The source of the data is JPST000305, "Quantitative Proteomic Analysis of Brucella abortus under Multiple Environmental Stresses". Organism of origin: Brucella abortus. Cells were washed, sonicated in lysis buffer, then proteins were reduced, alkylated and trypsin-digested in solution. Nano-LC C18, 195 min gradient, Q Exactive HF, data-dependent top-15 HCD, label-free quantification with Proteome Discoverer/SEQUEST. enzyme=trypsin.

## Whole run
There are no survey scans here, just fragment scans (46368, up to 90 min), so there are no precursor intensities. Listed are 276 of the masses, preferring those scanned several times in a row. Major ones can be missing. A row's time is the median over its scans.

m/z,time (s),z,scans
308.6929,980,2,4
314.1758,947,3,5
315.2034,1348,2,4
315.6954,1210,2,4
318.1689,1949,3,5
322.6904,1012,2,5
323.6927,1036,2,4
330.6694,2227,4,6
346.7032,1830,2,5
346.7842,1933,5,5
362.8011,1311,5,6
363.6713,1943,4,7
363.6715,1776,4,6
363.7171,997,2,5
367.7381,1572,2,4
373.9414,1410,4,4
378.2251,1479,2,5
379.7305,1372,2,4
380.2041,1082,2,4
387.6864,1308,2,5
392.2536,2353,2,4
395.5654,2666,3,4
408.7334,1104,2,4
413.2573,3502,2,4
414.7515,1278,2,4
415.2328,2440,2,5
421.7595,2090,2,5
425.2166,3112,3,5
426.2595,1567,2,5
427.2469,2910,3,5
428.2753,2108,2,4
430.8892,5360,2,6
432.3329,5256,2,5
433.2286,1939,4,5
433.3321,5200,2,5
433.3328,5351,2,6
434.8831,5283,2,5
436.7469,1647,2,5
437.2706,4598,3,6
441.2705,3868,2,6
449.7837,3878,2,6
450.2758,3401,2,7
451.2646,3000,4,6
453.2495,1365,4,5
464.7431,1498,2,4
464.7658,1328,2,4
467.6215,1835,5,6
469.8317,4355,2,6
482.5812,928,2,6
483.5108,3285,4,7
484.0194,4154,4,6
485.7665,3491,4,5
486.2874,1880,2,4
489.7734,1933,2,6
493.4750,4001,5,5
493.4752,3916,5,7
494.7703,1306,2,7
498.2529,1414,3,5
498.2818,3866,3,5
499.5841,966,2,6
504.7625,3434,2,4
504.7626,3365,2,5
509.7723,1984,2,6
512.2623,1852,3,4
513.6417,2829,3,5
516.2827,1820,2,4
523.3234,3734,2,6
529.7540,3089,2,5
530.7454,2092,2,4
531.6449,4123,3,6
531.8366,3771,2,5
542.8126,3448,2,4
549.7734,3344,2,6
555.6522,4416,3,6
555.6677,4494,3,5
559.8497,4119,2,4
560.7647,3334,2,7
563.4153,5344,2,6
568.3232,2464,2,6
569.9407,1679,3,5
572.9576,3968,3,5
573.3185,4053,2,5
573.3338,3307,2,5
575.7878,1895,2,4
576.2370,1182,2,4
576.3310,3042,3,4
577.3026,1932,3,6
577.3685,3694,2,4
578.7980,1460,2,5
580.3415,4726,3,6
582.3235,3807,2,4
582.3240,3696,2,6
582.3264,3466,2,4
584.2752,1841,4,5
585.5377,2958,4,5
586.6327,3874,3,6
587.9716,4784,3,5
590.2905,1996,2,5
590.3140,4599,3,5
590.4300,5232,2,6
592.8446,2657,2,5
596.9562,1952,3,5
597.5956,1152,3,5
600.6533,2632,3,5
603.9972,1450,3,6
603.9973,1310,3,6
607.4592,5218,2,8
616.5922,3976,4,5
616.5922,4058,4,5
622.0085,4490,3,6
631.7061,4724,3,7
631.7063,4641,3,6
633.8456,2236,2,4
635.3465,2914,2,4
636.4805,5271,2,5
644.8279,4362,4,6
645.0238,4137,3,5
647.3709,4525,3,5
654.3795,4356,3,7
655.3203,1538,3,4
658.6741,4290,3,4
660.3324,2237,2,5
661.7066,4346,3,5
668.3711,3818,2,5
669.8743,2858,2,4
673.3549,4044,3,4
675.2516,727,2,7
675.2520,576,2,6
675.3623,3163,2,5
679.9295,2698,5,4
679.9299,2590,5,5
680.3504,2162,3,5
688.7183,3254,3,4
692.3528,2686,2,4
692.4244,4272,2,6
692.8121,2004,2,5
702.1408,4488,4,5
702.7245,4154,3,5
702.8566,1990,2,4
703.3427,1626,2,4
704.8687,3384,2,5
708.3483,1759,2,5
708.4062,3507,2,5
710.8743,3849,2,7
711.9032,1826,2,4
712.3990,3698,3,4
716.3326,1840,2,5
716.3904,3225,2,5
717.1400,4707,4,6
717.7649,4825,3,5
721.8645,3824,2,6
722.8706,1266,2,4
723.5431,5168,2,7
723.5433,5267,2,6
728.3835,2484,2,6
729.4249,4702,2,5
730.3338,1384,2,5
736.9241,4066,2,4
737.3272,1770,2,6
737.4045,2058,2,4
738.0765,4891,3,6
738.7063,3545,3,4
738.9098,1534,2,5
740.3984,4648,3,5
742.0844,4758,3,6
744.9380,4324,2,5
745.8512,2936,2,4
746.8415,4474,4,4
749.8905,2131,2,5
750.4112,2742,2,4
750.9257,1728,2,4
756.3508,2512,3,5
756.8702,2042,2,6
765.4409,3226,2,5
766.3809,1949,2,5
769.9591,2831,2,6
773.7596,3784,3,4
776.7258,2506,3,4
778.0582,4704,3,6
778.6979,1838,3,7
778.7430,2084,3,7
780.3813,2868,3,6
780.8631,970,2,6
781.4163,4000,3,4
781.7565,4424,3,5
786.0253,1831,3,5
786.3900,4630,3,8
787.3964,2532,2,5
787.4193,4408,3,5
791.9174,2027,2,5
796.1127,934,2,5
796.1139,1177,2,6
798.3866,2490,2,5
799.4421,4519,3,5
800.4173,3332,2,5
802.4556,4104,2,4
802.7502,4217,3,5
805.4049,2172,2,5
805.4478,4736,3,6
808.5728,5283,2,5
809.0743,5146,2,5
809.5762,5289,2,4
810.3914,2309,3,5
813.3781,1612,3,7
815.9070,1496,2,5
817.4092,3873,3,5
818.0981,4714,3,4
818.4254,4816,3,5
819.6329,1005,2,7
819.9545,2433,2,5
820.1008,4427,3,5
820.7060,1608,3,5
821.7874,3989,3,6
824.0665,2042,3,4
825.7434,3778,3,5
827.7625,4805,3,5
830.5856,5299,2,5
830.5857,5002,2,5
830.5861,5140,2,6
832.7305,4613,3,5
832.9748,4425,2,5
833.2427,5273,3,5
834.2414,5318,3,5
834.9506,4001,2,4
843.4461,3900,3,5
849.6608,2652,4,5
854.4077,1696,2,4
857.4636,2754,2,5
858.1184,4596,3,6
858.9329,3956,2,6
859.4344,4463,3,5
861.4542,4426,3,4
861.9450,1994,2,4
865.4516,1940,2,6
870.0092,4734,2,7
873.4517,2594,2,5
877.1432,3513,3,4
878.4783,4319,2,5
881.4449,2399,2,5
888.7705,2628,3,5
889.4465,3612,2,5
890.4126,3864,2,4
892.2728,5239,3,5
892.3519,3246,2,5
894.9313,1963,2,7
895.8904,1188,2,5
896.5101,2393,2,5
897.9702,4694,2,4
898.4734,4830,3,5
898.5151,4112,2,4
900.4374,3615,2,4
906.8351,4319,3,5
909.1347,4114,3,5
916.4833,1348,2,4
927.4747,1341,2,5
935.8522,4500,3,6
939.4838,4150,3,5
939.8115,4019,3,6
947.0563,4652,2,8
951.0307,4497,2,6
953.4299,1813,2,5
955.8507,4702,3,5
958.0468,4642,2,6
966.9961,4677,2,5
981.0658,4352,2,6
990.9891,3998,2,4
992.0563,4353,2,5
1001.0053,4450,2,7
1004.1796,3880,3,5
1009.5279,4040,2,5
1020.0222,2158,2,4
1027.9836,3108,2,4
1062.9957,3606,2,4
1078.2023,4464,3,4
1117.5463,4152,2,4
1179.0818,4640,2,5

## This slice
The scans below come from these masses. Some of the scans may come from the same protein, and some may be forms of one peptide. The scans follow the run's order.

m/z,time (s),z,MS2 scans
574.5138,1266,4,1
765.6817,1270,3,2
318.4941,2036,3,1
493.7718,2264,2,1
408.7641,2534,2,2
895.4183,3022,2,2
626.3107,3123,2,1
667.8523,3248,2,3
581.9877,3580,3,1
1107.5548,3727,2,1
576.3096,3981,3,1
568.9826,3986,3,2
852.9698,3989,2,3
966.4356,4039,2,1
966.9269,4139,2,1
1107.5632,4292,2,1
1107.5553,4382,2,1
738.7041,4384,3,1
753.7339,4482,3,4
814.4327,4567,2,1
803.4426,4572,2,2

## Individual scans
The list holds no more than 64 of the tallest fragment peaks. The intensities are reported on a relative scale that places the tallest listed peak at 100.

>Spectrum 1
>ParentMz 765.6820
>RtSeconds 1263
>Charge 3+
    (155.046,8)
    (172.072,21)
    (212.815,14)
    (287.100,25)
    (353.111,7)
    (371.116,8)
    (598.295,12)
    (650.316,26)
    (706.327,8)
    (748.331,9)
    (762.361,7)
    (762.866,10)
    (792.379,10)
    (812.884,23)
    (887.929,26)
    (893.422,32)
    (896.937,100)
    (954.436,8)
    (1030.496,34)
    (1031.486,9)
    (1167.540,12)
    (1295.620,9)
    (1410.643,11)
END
Peak labels:
* 155.05 = b2-NH3+
* 172.07 = b2+
* 287.10 = b3+
* 371.12 = b4-NH3+
* 762.36 = y13++
* 762.87 = y13++ M+1
* 792.38 = y7+
* 812.88 = y14++
* 887.93 = y16-H2O++
* 893.42 = y8+
* 896.94 = y16++
* 954.44 = y17++
* 1030.50 = y9+
* 1167.54 = y10+
* 1295.62 = y11+
* 1410.64 = y12+
Best hit: GNDTDPATLDQHHTSTVSENR
Posterior probability: 99%
From: Oligopeptide ABC transporter, periplasmic oligopeptide-binding protein (BruAb2_0685, Q577U2)

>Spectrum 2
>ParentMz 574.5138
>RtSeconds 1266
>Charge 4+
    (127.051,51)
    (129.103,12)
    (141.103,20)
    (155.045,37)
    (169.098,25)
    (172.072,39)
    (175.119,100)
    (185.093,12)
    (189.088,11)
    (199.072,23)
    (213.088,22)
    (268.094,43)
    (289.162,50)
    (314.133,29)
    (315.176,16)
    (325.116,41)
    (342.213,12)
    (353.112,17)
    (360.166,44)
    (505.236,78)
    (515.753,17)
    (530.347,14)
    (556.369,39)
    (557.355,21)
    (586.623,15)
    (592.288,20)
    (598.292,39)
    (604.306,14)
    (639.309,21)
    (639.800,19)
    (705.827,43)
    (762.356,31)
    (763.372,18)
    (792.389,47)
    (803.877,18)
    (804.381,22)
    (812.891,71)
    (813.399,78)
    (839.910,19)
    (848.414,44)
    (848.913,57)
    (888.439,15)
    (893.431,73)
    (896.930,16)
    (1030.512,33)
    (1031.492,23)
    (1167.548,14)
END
The same neutral mass as scan 1, at another charge and at about the same time. The peaks in common include that scan's b2+, y7+, y8+, y10+, y13++, y14++ and y16++.
Peak labels:
* 141.10 = internal PA-CO
* 155.05 = b2-NH3+
* 169.10 = internal PA
* 172.07 = b2+
* 175.12 = y1+
* 185.09 = internal DP-CO
* 189.09 = internal TS
* 213.09 = internal DP
* 289.16 = y2+
* 314.13 = internal TDP
* 505.24 = y4+
* 515.75 = y9++
* 598.29 = y16+++
* 604.31 = y5+
* 639.31 = y11-H2O++
* 639.80 = y11-NH3++
* 705.83 = y12++
* 762.36 = y13++
* 792.39 = y7+
* 803.88 = y14-H2O++
* 804.38 = y14-NH3++
* 812.89 = y14++
* 813.40 = y14++ M+1
* 848.41 = y15++
* 848.91 = y15++ M+1
* 893.43 = y8+
* 896.93 = y16++
* 1167.55 = y10+
Best hit: GNDTDPATLDQHHTSTVSENR
Posterior probability: 99%
From: Oligopeptide ABC transporter, periplasmic oligopeptide-binding protein (BruAb2_0685, Q577U2)

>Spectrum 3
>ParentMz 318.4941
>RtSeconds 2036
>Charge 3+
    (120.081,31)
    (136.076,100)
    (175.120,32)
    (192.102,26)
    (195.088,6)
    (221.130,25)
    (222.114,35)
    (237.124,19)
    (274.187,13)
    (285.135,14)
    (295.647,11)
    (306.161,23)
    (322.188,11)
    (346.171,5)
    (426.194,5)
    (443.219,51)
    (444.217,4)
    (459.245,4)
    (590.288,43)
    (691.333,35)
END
Peak labels:
* 120.08 = imm F
* 136.08 = imm Y
* 175.12 = y1+
* 222.11 = y3++
* 285.14 = internal FH
* 295.65 = y4++
* 306.16 = y2+
* 346.17 = y5++
* 426.19 = y3-NH3+
* 443.22 = y3+
* 590.29 = y4+
* 691.33 = y5+
Best hit: VYTFHMR
Posterior probability: 99%
From: Oligopeptide ABC transporter, periplasmic oligopeptide-binding protein (BruAb2_0685, Q577U2)

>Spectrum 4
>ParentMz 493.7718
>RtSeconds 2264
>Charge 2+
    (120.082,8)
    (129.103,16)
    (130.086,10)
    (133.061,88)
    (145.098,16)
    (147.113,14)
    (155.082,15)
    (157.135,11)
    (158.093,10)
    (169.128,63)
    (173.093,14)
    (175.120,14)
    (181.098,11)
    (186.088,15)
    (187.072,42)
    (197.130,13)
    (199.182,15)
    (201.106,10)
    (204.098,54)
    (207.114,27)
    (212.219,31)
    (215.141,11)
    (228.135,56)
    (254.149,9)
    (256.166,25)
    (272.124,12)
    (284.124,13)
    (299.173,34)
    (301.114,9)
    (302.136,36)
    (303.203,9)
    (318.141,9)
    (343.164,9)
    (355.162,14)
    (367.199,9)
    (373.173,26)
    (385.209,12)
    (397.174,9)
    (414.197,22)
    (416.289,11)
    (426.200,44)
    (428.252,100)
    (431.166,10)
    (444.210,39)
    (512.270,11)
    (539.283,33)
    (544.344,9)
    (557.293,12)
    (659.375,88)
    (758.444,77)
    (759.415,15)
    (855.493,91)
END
Peak labels:
* 129.10 = y1-H2O+
* 130.09 = y1-NH3+
* 147.11 = y1+
* 201.11 = a2+
* 299.17 = internal QLG
* 303.20 = y3+
* 343.16 = internal VDQ
* 414.20 = internal DQLG
* 416.29 = y4+
* 428.25 = y8++
* 544.34 = y5+
* 659.38 = y6+
* 758.44 = y7+
* 855.49 = y8+
Best hit: MPVDQLGVK
Posterior probability: 99%
From: Oligopeptide ABC transporter, periplasmic oligopeptide-binding protein (BruAb2_0685, Q577U2)

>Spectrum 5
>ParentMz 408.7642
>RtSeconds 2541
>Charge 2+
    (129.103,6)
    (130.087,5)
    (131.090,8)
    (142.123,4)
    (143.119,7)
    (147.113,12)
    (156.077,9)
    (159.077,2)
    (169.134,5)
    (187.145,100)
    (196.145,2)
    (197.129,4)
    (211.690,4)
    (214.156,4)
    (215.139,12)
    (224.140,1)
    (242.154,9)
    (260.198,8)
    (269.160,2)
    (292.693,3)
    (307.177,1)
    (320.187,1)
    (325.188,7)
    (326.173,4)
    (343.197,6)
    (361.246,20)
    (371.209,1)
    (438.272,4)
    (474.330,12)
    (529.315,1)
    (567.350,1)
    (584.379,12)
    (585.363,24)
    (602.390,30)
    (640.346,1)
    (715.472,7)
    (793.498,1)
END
Peak labels:
* 129.10 = y1-H2O+
* 130.09 = y1-NH3+
* 147.11 = y1+
* 187.15 = a2+
* 197.13 = b2-H2O+
* 215.14 = b2+
* 260.20 = y2+
* 292.69 = y5-H2O++
* 325.19 = b3-H2O+
* 326.17 = b3-NH3+
* 343.20 = b3+
* 361.25 = y3+
* 438.27 = b4-H2O+
* 474.33 = y4+
* 584.38 = y5-H2O+
* 585.36 = y5-NH3+
* 602.39 = y5+
* 715.47 = y6+
Best hit: TLQITLK
Posterior probability: 99%
From: Oligopeptide ABC transporter, periplasmic oligopeptide-binding protein (BruAb2_0685, Q577U2)

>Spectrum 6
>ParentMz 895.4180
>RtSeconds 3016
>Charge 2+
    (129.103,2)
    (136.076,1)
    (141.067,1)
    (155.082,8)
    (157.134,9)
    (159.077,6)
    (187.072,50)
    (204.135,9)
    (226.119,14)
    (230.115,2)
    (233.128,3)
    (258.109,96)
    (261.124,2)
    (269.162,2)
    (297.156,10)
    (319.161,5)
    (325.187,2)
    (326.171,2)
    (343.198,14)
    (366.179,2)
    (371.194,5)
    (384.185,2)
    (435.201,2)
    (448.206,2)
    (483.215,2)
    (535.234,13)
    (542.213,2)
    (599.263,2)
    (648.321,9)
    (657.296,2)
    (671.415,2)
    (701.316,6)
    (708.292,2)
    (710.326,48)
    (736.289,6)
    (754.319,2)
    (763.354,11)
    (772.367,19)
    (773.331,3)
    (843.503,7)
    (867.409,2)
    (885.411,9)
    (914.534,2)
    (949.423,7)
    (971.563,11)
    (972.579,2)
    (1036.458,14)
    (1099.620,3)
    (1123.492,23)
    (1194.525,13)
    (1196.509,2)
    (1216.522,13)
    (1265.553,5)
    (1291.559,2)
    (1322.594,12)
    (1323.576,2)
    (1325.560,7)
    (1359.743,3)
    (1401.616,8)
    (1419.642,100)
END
Peak labels:
* 129.10 = y1-H2O+
* 155.08 = internal PG
* 159.08 = a2+
* 187.07 = b2+
* 204.14 = y2+
* 226.12 = internal PGA
* 230.12 = a3+
* 258.11 = b3+
* 297.16 = internal PGAA
* 319.16 = y3+
* 343.20 = a4+
* 371.19 = b4+
* 384.19 = internal PGAAS
* 448.21 = y4+
* 535.23 = y5+
* 648.32 = y6+
* 701.32 = y14-H2O++
* 710.33 = y14++
* 763.35 = y7+
* 949.42 = y8+
* 1036.46 = y9+
* 1123.49 = y10+
* 1194.53 = y11+
* 1265.55 = y12+
* 1322.59 = y13+
* 1401.62 = y14-H2O+
* 1419.64 = y14+
Best hit: GEAIPGAASSWDISEDGK
Posterior probability: 99%
From: Oligopeptide ABC transporter, periplasmic oligopeptide-binding protein (BruAb2_0685, Q577U2)
Apparently also in the isolation window: MESHNHPSYIEPYQGAATGVGGILR (3+), giving b6+ 736.29, y9+ 843.50, y11+ 971.56, y12+ 1099.62, b11+ 1325.56, y14+ 1359.74

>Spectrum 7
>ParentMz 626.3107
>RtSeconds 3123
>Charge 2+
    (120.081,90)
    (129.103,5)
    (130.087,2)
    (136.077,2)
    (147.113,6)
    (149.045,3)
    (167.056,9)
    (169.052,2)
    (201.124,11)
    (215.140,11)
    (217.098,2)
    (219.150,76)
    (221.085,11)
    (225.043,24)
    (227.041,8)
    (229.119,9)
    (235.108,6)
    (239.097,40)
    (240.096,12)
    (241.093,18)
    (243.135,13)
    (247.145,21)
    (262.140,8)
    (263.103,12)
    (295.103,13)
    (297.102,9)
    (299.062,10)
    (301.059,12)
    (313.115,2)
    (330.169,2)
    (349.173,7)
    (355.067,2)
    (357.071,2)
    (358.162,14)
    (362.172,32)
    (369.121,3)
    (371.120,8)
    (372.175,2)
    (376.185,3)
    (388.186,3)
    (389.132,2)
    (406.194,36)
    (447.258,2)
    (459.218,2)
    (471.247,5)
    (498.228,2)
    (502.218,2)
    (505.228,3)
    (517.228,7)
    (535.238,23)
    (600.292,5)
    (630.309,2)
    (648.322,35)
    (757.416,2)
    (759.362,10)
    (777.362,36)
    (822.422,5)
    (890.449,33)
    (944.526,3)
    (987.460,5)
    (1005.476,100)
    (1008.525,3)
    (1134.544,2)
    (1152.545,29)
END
Peak labels:
* 120.08 = imm F
* 129.10 = y1-H2O+
* 130.09 = y1-NH3+
* 147.11 = y1+
* 201.12 = internal DL-CO
* 215.14 = internal LE-CO
* 219.15 = a2+
* 229.12 = internal DL
* 235.11 = internal FD-CO
* 243.14 = internal LE
* 247.15 = b2+
* 262.14 = y2+
* 263.10 = internal FD
* 349.17 = y3+
* 358.16 = internal DLE
* 362.17 = b3+
* 372.18 = internal ELE
* 376.19 = internal FDL
* 388.19 = y4-H2O+
* 389.13 = internal EGSD
* 406.19 = y4+
* 471.25 = internal DLEL
* 505.23 = internal FDLE
* 517.23 = y5-H2O+
* 535.24 = y5+
* 630.31 = y6-H2O+
* 648.32 = y6+
* 777.36 = y7+
* 890.45 = y8+
* 987.46 = y9-H2O+
* 1005.48 = y9+
* 1134.54 = y10-H2O+
* 1152.55 = y10+
Best hit: VFDLELEGSDK
Posterior probability: 99%
From: Phosphoribosylformylglycinamidine synthase subunit PurS (purS, Q57DR4)

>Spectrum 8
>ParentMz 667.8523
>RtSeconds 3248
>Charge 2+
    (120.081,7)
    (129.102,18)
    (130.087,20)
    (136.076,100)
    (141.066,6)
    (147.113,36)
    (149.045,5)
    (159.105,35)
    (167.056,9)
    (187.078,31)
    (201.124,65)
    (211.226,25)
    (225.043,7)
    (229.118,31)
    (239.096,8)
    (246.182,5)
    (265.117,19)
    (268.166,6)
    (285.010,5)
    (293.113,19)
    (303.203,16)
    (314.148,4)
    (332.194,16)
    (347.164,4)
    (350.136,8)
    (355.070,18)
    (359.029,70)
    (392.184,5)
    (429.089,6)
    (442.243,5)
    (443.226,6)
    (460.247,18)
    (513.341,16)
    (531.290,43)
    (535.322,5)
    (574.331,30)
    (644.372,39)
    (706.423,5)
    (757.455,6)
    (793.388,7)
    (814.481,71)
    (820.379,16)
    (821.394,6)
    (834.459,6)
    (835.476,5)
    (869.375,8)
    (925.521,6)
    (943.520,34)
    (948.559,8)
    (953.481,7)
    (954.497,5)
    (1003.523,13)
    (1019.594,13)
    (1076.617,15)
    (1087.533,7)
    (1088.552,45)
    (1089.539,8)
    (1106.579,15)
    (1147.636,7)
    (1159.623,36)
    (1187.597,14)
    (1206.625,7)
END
Peak labels:
* 129.10 = y1-H2O+
* 130.09 = y1-NH3+
* 136.08 = imm Y
* 147.11 = y1+
* 201.12 = a2+
* 229.12 = b2+
* 265.12 = internal YE-CO
* 293.11 = internal YE
* 314.15 = internal AQN
* 332.19 = y3+
* 350.14 = internal YEG
* 392.18 = b3+
* 442.24 = y4-H2O+
* 443.23 = y4-NH3+
* 460.25 = y4+
* 531.29 = y5+
* 644.37 = y6+
* 757.46 = y7+
* 814.48 = y8+
* 925.52 = y9-H2O+
* 943.52 = y9+
* 1003.52 = b9+
* 1089.54 = y10-NH3+
* 1106.58 = y10+
Best hit: DLYEGLLAQNAK
Posterior probability: 99%
From: Oligopeptide ABC transporter, periplasmic oligopeptide-binding protein (BruAb2_0685, Q577U2)

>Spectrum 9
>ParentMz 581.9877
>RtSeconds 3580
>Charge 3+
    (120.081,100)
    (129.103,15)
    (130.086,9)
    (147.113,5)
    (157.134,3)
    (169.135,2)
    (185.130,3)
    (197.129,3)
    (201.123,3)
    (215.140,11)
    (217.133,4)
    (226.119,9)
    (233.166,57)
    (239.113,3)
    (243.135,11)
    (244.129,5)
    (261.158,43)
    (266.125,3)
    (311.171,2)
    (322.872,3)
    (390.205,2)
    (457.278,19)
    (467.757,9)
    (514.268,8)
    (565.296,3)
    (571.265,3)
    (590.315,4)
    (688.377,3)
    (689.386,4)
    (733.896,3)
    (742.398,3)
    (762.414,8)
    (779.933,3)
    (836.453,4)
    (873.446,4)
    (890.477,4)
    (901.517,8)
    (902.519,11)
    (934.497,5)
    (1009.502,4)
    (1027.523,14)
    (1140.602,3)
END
Peak labels:
* 120.08 = imm F
* 129.10 = y1-H2O+
* 130.09 = y1-NH3+
* 147.11 = y1+
* 169.14 = internal PV-CO
* 197.13 = internal PV
* 215.14 = internal LT
* 233.17 = a2+
* 239.11 = internal TH
* 243.14 = internal LE
* 244.13 = y2-NH3+
* 261.16 = b2+
* 266.13 = internal HQ
* 311.17 = internal PVN
* 390.21 = b3+
* 457.28 = y4+
* 514.27 = y9++
* 733.90 = b13-NH3++
* 742.40 = b13++
* 762.41 = y7+
* 836.45 = b7-H2O+
* 873.45 = y8-NH3+
* 890.48 = y8+
* 1009.50 = y9-H2O+
* 1027.52 = y9+
* 1140.60 = b10+
Best hit: FLELLTHQTGFPVNK
Posterior probability: 99%
From: Oligopeptide ABC transporter, periplasmic oligopeptide-binding protein (BruAb2_0685, Q577U2)

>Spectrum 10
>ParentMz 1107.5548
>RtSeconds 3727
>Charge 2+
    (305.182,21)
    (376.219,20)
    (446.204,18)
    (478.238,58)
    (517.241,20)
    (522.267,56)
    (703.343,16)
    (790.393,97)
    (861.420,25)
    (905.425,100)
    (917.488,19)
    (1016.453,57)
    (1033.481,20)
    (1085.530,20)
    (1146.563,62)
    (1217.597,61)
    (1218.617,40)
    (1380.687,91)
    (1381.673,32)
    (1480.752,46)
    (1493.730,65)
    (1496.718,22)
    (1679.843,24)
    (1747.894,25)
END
Peak labels:
* 305.18 = y3+
* 376.22 = y4+
* 446.20 = b5-H2O+
* 517.24 = b6-H2O+
* 703.34 = b8-H2O+
* 790.39 = y8+
* 905.43 = y9+
* 1016.45 = y10-NH3+
* 1033.48 = y10+
* 1146.56 = y11+
* 1217.60 = y12+
* 1493.73 = y14+
* 1679.84 = y16+
Best hit: TAAGYASVLYAIQN(+0.98)GEEVATGK
Posterior probability: 90%
From: Oligopeptide ABC transporter, periplasmic oligopeptide-binding protein (BruAb2_0685, Q577U2)

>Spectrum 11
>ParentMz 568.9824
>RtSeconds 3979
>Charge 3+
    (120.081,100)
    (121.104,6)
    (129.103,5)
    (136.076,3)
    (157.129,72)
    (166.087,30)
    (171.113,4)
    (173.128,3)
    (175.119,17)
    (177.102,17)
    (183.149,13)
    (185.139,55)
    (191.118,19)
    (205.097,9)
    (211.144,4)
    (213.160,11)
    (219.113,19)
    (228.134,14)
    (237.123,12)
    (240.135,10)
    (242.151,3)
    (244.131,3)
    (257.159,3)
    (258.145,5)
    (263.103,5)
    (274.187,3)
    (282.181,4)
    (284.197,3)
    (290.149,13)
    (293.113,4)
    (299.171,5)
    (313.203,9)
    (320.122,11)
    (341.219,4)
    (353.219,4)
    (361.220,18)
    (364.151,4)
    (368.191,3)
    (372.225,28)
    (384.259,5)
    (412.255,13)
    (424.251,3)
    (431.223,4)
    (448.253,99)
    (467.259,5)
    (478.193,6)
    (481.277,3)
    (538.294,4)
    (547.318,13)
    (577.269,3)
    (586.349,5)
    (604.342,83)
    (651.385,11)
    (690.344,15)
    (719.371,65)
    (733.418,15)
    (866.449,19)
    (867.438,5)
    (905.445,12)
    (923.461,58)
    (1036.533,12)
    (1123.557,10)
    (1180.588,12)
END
Peak labels:
* 120.08 = imm F
* 171.11 = internal LG
* 175.12 = y1+
* 177.10 = internal GF-CO
* 205.10 = internal GF
* 213.16 = internal IV
* 228.13 = internal VGA
* 240.14 = internal LGS-H2O
* 242.15 = internal GAL
* 244.13 = internal GVS
* 257.16 = y2-NH3+
* 258.15 = internal LGS
* 263.10 = internal FD
* 274.19 = y2+
* 284.20 = b3+
* 299.17 = internal GALG
* 320.12 = internal GFD
* 341.22 = b4+
* 361.22 = y3+
* 384.26 = a5+
* 412.26 = b5+
* 431.22 = y4-NH3+
* 448.25 = y4+
* 547.32 = y5+
* 604.34 = y6+
* 651.39 = b8-H2O+
* 719.37 = y7+
* 866.45 = y8+
* 905.45 = y9-H2O+
* 923.46 = y9+
* 1036.53 = y10+
* 1123.56 = y11+
* 1180.59 = y12+
Best hit: AIVGALGSLGFDGVSSVR
Posterior probability: 99%
From: Phosphoribosylformylglycinamidine synthase subunit PurS (purS, Q57DR4)

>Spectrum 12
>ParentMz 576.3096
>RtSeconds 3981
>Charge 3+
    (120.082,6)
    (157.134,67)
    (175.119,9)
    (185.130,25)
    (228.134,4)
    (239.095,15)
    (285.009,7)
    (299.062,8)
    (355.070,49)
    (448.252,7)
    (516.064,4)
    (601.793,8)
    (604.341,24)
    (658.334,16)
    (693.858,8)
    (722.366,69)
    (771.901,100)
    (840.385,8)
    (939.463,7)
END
Peak labels:
* 120.08 = imm F
* 157.13 = a2+
* 175.12 = y1+
* 185.13 = b2+
* 228.13 = internal VGA
* 448.25 = y4+
* 601.79 = y12++
* 604.34 = y6+
* 658.33 = y13++
* 693.86 = y14++
* 722.37 = y15++
* 771.90 = y16++
Best hit: AIVGALGSLGFDGVSSVR with a sodium ion in place of a proton (+21.982 Da) (unlocalised)
Posterior probability: 40%
From: Phosphoribosylformylglycinamidine synthase subunit PurS (purS, Q57DR4), if the peptide is right

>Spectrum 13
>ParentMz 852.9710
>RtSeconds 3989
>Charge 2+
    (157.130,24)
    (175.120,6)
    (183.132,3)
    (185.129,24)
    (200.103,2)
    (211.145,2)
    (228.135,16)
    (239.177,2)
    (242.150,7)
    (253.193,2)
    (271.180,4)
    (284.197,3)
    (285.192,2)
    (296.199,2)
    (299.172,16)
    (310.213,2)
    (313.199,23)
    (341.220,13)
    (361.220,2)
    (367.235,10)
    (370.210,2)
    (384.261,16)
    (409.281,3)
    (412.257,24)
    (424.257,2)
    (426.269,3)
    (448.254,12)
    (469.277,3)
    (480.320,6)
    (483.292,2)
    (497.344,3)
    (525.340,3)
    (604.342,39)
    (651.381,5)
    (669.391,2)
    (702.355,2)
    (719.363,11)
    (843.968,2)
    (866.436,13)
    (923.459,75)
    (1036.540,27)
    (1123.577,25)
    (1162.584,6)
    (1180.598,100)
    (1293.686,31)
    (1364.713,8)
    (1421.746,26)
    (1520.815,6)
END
The same neutral mass as scan 11, in a different charge state and at about the same time. Shared peaks include scan 11's y4+, y6+, y7+, y8+, y9+, y10+, y11+ and y12+.
Peak labels:
* 157.13 = a2+
* 175.12 = y1+
* 185.13 = b2+
* 228.14 = internal VGA
* 242.15 = internal GAL
* 284.20 = b3+
* 299.17 = internal GALG
* 341.22 = b4+
* 361.22 = y3+
* 384.26 = a5+
* 412.26 = b5+
* 448.25 = y4+
* 497.34 = a6+
* 525.34 = b6+
* 604.34 = y6+
* 651.38 = b8-H2O+
* 669.39 = b8+
* 719.36 = y7+
* 843.97 = parent-H2O++
* 866.44 = y8+
* 923.46 = y9+
* 1036.54 = y10+
* 1123.58 = y11+
* 1162.58 = y12-H2O+
* 1180.60 = y12+
* 1293.69 = y13+
* 1364.71 = y14+
* 1421.75 = y15+
* 1520.82 = y16+
Best hit: AIVGALGSLGFDGVSSVR
Posterior probability: 99%
From: Phosphoribosylformylglycinamidine synthase subunit PurS (purS, Q57DR4)

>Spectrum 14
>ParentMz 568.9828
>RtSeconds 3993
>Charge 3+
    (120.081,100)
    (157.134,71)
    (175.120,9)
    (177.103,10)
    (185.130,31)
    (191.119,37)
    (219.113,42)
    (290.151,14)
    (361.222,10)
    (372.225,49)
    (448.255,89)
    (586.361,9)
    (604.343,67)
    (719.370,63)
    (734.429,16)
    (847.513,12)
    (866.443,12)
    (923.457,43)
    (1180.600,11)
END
Same neutral mass as scan 13, in a different charge state and at about the same time. Recurring here: that scan's y1+, y3+, y4+, y6+, y7+, y8+, y9+ and y12+.
Peak labels:
* 120.08 = imm F
* 157.13 = a2+
* 175.12 = y1+
* 185.13 = b2+
* 361.22 = y3+
* 448.26 = y4+
* 604.34 = y6+
* 719.37 = y7+
* 866.44 = y8+
* 923.46 = y9+
* 1180.60 = y12+
Best hit: AIVGALGSLGFDGVSSVR
Posterior probability: 99%
From: Phosphoribosylformylglycinamidine synthase subunit PurS (purS, Q57DR4)

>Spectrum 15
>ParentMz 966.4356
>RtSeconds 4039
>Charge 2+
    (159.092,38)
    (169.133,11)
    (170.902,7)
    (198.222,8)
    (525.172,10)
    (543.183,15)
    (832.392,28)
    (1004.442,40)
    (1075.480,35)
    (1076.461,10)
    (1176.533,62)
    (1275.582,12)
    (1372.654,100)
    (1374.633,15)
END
Peak labels:
* 159.09 = imm W
* 543.18 = b5-NH3+
* 832.39 = y6+
* 1004.44 = y8+
* 1075.48 = y9+
* 1176.53 = y10+
* 1275.58 = y11+
* 1372.65 = y12+
Best hit: WSNGDPVTAGDFEFSFR
Posterior probability: 90%
From: Oligopeptide ABC transporter, periplasmic oligopeptide-binding protein (BruAb2_0685, Q577U2)

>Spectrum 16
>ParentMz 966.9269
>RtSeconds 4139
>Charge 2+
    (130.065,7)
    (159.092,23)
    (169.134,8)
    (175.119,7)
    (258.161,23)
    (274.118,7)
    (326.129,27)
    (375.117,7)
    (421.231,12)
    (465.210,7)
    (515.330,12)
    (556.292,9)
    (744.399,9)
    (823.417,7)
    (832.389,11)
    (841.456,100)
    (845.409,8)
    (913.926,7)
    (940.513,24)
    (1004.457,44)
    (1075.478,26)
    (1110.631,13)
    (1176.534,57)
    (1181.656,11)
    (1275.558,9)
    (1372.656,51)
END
Compared with scan 15, this peptide measures about 0.98 Da heavier. The peaks in common include scan 15's y6+, y8+, y9+, y10+ and y12+.
Peak labels:
* 159.09 = imm W
* 175.12 = y1+
* 274.12 = b2+
* 375.12 = internal SN(+0.98)GD
* 556.29 = y4+
* 832.39 = y6+
* 1004.46 = y8+
* 1075.48 = y9+
* 1176.53 = y10+
* 1372.66 = y12+
Best hit: WSN(+0.98)GDPVTAGDFEFSFR
Posterior probability: 90%
From: Oligopeptide ABC transporter, periplasmic oligopeptide-binding protein (BruAb2_0685, Q577U2)

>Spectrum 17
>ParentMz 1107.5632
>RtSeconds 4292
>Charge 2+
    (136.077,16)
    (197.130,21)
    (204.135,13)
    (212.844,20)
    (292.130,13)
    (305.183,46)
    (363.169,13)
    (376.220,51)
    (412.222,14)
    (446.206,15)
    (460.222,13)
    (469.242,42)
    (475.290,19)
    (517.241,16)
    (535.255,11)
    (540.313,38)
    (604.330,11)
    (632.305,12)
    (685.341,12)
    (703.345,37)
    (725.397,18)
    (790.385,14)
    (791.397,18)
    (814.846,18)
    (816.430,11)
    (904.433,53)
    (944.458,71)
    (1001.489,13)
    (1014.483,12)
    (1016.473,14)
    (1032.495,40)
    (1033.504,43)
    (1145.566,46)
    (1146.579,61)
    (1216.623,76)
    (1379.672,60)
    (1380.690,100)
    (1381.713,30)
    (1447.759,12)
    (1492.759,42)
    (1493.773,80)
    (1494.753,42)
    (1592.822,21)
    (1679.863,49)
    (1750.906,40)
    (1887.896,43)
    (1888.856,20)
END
Peak labels:
* 136.08 = imm Y
* 204.14 = y2+
* 292.13 = internal AGY
* 305.18 = y3+
* 363.17 = internal AAGY
* 376.22 = y4+
* 446.21 = b5-H2O+
* 475.29 = y5+
* 517.24 = b6-H2O+
* 535.26 = b6+
* 604.33 = y6+
* 703.35 = b8-H2O+
* 790.39 = y8+
* 816.43 = b9-H2O+
* 904.43 = y9+
* 1014.48 = y10-H2O+
* 1032.50 = y10+
* 1033.50 = y10+ M+1
* 1145.57 = y11+
* 1146.58 = y11+ M+1
* 1216.62 = y12+
* 1379.67 = y13+
* 1492.76 = y14+
* 1493.77 = y14+ M+1
Best hit: TAAGYASVLYAIQNGEEVATGK at M+1
Posterior probability: 99%
From: Oligopeptide ABC transporter, periplasmic oligopeptide-binding protein (BruAb2_0685, Q577U2)

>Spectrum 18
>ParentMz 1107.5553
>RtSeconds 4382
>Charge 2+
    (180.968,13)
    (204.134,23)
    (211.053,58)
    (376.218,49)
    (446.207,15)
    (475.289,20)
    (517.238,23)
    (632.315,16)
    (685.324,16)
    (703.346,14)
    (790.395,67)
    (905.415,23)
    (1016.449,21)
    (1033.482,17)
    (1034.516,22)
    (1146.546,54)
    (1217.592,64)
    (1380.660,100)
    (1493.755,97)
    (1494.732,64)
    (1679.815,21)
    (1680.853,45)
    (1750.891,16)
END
Same precursor as scan 10, but 11 min later. Recurring here: scan 10's y4+, y8+, y9+, y10+, y11+, y12+, y14+ and y16+.
Peak labels:
* 204.13 = y2+
* 376.22 = y4+
* 446.21 = b5-H2O+
* 475.29 = y5+
* 517.24 = b6-H2O+
* 703.35 = b8-H2O+
* 790.40 = y8+
* 905.42 = y9+
* 1016.45 = y10-NH3+
* 1033.48 = y10+
* 1146.55 = y11+
* 1217.59 = y12+
* 1380.66 = y13+
* 1493.76 = y14+
* 1679.82 = y16+
* 1750.89 = y17+
Best hit: TAAGYASVLYAIQN(+0.98)GEEVATGK
Posterior probability: 99%
From: Oligopeptide ABC transporter, periplasmic oligopeptide-binding protein (BruAb2_0685, Q577U2)

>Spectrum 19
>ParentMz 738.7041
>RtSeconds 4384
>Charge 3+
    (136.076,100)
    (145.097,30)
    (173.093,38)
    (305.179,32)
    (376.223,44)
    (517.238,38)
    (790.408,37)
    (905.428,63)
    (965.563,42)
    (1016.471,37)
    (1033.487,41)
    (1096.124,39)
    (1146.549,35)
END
The same neutral mass as scan 10, in a different charge state, but 11 min later. Shared peaks include scan 10's y3+, y4+, y8+, y9+, y10+ and y11+.
Peak labels:
* 136.08 = imm Y
* 145.10 = a2+
* 173.09 = b2+
* 305.18 = y3+
* 376.22 = y4+
* 517.24 = y10++
* 790.41 = y8+
* 905.43 = y9+
* 1016.47 = y10-NH3+
* 1033.49 = y10+
* 1146.55 = y11+
Best hit: TAAGYASVLYAIQN(+0.98)GEEVATGK
Posterior probability: 90%
From: Oligopeptide ABC transporter, periplasmic oligopeptide-binding protein (BruAb2_0685, Q577U2)

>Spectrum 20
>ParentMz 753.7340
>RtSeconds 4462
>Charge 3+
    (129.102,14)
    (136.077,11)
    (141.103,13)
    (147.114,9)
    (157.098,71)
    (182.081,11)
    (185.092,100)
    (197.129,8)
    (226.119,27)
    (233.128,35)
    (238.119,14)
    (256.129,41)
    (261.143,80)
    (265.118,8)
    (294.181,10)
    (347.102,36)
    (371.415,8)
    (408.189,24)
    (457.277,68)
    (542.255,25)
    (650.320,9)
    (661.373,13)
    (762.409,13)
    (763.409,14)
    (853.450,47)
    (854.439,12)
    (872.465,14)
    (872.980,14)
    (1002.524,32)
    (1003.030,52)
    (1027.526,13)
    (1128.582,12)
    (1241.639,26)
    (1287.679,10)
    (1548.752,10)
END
Against scan 9, the neutral mass is about 515.24 Da heavier. Recurring here: scan 9's y1+, y4+, y7+ and y9+.
Peak labels:
* 129.10 = y1-H2O+
* 136.08 = imm Y
* 147.11 = y1+
* 157.10 = a2+
* 185.09 = b2+
* 197.13 = internal PV
* 238.12 = b3-H2O+
* 256.13 = b3+
* 408.19 = internal PYF
* 457.28 = y4+
* 650.32 = internal PYFLE
* 661.37 = y6+
* 762.41 = y7+
* 872.47 = y15++
* 1002.52 = y17++
* 1003.03 = y17++ M+1
* 1027.53 = y9+
* 1128.58 = y10+
* 1241.64 = y11+
Best hit: SPAPYFLELLTHQTGFPVNK
Posterior probability: 99%
From: Oligopeptide ABC transporter, periplasmic oligopeptide-binding protein (BruAb2_0685, Q577U2)

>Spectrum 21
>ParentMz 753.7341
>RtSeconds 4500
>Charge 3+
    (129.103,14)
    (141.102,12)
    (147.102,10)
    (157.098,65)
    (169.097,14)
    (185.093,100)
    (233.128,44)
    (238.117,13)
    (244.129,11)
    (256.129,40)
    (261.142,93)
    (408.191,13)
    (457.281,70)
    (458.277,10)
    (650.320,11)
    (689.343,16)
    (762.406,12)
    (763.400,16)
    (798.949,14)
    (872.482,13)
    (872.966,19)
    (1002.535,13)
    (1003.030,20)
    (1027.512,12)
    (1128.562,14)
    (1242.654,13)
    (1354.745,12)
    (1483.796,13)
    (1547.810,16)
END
Same precursor as scan 20. Shared peaks include scan 20's b2+, b3+, y4+, y7+, y9+, y10+, y15++ and y17++.
Peak labels:
* 129.10 = y1-H2O+
* 141.10 = internal PA-CO
* 157.10 = a2+
* 169.10 = internal PA
* 185.09 = b2+
* 238.12 = b3-H2O+
* 244.13 = y2-NH3+
* 256.13 = b3+
* 408.19 = internal PYF
* 457.28 = y4+
* 650.32 = internal PYFLE
* 762.41 = y7+
* 763.40 = internal PYFLEL
* 798.95 = y14++
* 872.48 = y15++
* 1002.54 = y17++
* 1003.03 = y17++ M+1
* 1027.51 = y9+
* 1128.56 = y10+
* 1354.75 = y12+
* 1483.80 = y13+
Best hit: SPAPYFLELLTHQTGFPVNK
Posterior probability: 99%
From: Oligopeptide ABC transporter, periplasmic oligopeptide-binding protein (BruAb2_0685, Q577U2)

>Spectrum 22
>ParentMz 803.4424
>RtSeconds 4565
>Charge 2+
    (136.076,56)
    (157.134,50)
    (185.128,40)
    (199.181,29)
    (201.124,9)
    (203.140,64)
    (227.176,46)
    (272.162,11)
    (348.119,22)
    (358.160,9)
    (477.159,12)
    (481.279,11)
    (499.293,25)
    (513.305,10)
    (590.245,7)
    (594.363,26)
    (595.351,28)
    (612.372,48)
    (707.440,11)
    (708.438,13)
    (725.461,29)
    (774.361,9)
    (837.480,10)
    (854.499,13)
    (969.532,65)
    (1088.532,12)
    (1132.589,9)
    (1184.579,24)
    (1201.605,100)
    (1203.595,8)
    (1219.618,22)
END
Peak labels:
* 136.08 = imm Y
* 185.13 = y2-H2O+
* 199.18 = a2+
* 201.12 = internal TV
* 203.14 = y2+
* 227.18 = b2+
* 272.16 = internal SIA
* 358.16 = internal IED
* 513.31 = b5+
* 594.36 = b6-H2O+
* 595.35 = b6-NH3+
* 612.37 = b6+
* 707.44 = b7-H2O+
* 708.44 = b7-NH3+
* 725.46 = b7+
* 837.48 = b8-NH3+
* 854.50 = b8+
* 969.53 = b9+
* 1132.59 = b10+
* 1201.61 = b11-H2O+
* 1219.62 = b11+
Best hit: LLANTVIEDYSIAIA
Posterior probability: 99%
From: Phosphoribosylformylglycinamidine synthase subunit PurS (purS, Q57DR4)

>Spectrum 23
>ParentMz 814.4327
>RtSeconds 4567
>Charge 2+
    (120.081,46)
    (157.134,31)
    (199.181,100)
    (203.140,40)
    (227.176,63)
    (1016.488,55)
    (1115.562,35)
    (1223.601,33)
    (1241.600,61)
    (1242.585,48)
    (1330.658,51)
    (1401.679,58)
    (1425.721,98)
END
Peak labels:
* 199.18 = a2+
* 203.14 = y2+
* 227.18 = b2+
* 1016.49 = y9+
* 1115.56 = y10+
* 1223.60 = b11-H2O+
* 1241.60 = b11+
* 1330.66 = y12+
* 1401.68 = y13+
* 1425.72 = b13+
Best hit: LLANTVIEDYSIAIA + a sodium ion in place of a proton (+21.982 Da) (site open)
Posterior probability: 40%
From: Phosphoribosylformylglycinamidine synthase subunit PurS (purS, Q57DR4), if the peptide is right

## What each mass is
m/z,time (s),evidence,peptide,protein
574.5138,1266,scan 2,GNDTDPATLDQHHTSTVSENR,"Oligopeptide ABC transporter, periplasmic oligopeptide-binding protein (Q577U2)"
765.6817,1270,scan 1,GNDTDPATLDQHHTSTVSENR,"Oligopeptide ABC transporter, periplasmic oligopeptide-binding protein (Q577U2)"
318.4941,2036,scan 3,VYTFHMR,"Oligopeptide ABC transporter, periplasmic oligopeptide-binding protein (Q577U2)"
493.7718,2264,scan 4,MPVDQLGVK,"Oligopeptide ABC transporter, periplasmic oligopeptide-binding protein (Q577U2)"
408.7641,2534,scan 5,TLQITLK,"Oligopeptide ABC transporter, periplasmic oligopeptide-binding protein (Q577U2)"
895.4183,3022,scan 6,GEAIPGAASSWDISEDGK,"Oligopeptide ABC transporter, periplasmic oligopeptide-binding protein (Q577U2)"
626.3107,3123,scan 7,VFDLELEGSDK,purS
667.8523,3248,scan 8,DLYEGLLAQNAK,"Oligopeptide ABC transporter, periplasmic oligopeptide-binding protein (Q577U2)"
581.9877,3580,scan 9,FLELLTHQTGFPVNK,"Oligopeptide ABC transporter, periplasmic oligopeptide-binding protein (Q577U2)"
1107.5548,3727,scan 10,TAAGYASVLYAIQN(+0.98)GEEVATGK,"Oligopeptide ABC transporter, periplasmic oligopeptide-binding protein (Q577U2)"
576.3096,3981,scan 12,"AIVGALGSLGFDGVSSVR plus a sodium ion in place of a proton (+21.982 Da), site not determined (only a guess)","purS, if the peptide is right"
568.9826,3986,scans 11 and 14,AIVGALGSLGFDGVSSVR,purS
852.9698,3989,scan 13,AIVGALGSLGFDGVSSVR,purS
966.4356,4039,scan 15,WSNGDPVTAGDFEFSFR,"Oligopeptide ABC transporter, periplasmic oligopeptide-binding protein (Q577U2)"
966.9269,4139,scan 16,WSN(+0.98)GDPVTAGDFEFSFR,"Oligopeptide ABC transporter, periplasmic oligopeptide-binding protein (Q577U2)"
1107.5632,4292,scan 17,TAAGYASVLYAIQNGEEVATGK at M+1,"Oligopeptide ABC transporter, periplasmic oligopeptide-binding protein (Q577U2)"
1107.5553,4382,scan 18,TAAGYASVLYAIQN(+0.98)GEEVATGK,"Oligopeptide ABC transporter, periplasmic oligopeptide-binding protein (Q577U2)"
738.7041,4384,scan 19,TAAGYASVLYAIQN(+0.98)GEEVATGK,"Oligopeptide ABC transporter, periplasmic oligopeptide-binding protein (Q577U2)"
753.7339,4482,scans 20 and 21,SPAPYFLELLTHQTGFPVNK,"Oligopeptide ABC transporter, periplasmic oligopeptide-binding protein (Q577U2)"
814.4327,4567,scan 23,"LLANTVIEDYSIAIA, carrying a sodium ion in place of a proton (+21.982 Da) at an undetermined site (only a guess)","purS, if the peptide is right"
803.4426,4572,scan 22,LLANTVIEDYSIAIA,purS

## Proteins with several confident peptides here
- Scans 1, 2, 3, 4, 5, 6, 8, 9, 10, 15, 16, 17, 18, 19, 20 and 21: 10 peptides of Oligopeptide ABC transporter, periplasmic oligopeptide-binding protein (BruAb2_0685, Q577U2). These scans cover residues 28-48, 52-88, 93-109, 116-146 and 152-178 of its 525 residues.
- Scans 7, 11, 13, 14 and 22: 3 peptides of Phosphoribosylformylglycinamidine synthase subunit PurS (purS, Q57DR4). These scans cover residues 21-38, 42-52 and 66-80 of its 80 residues. Scans 12 and 23 may belong here too.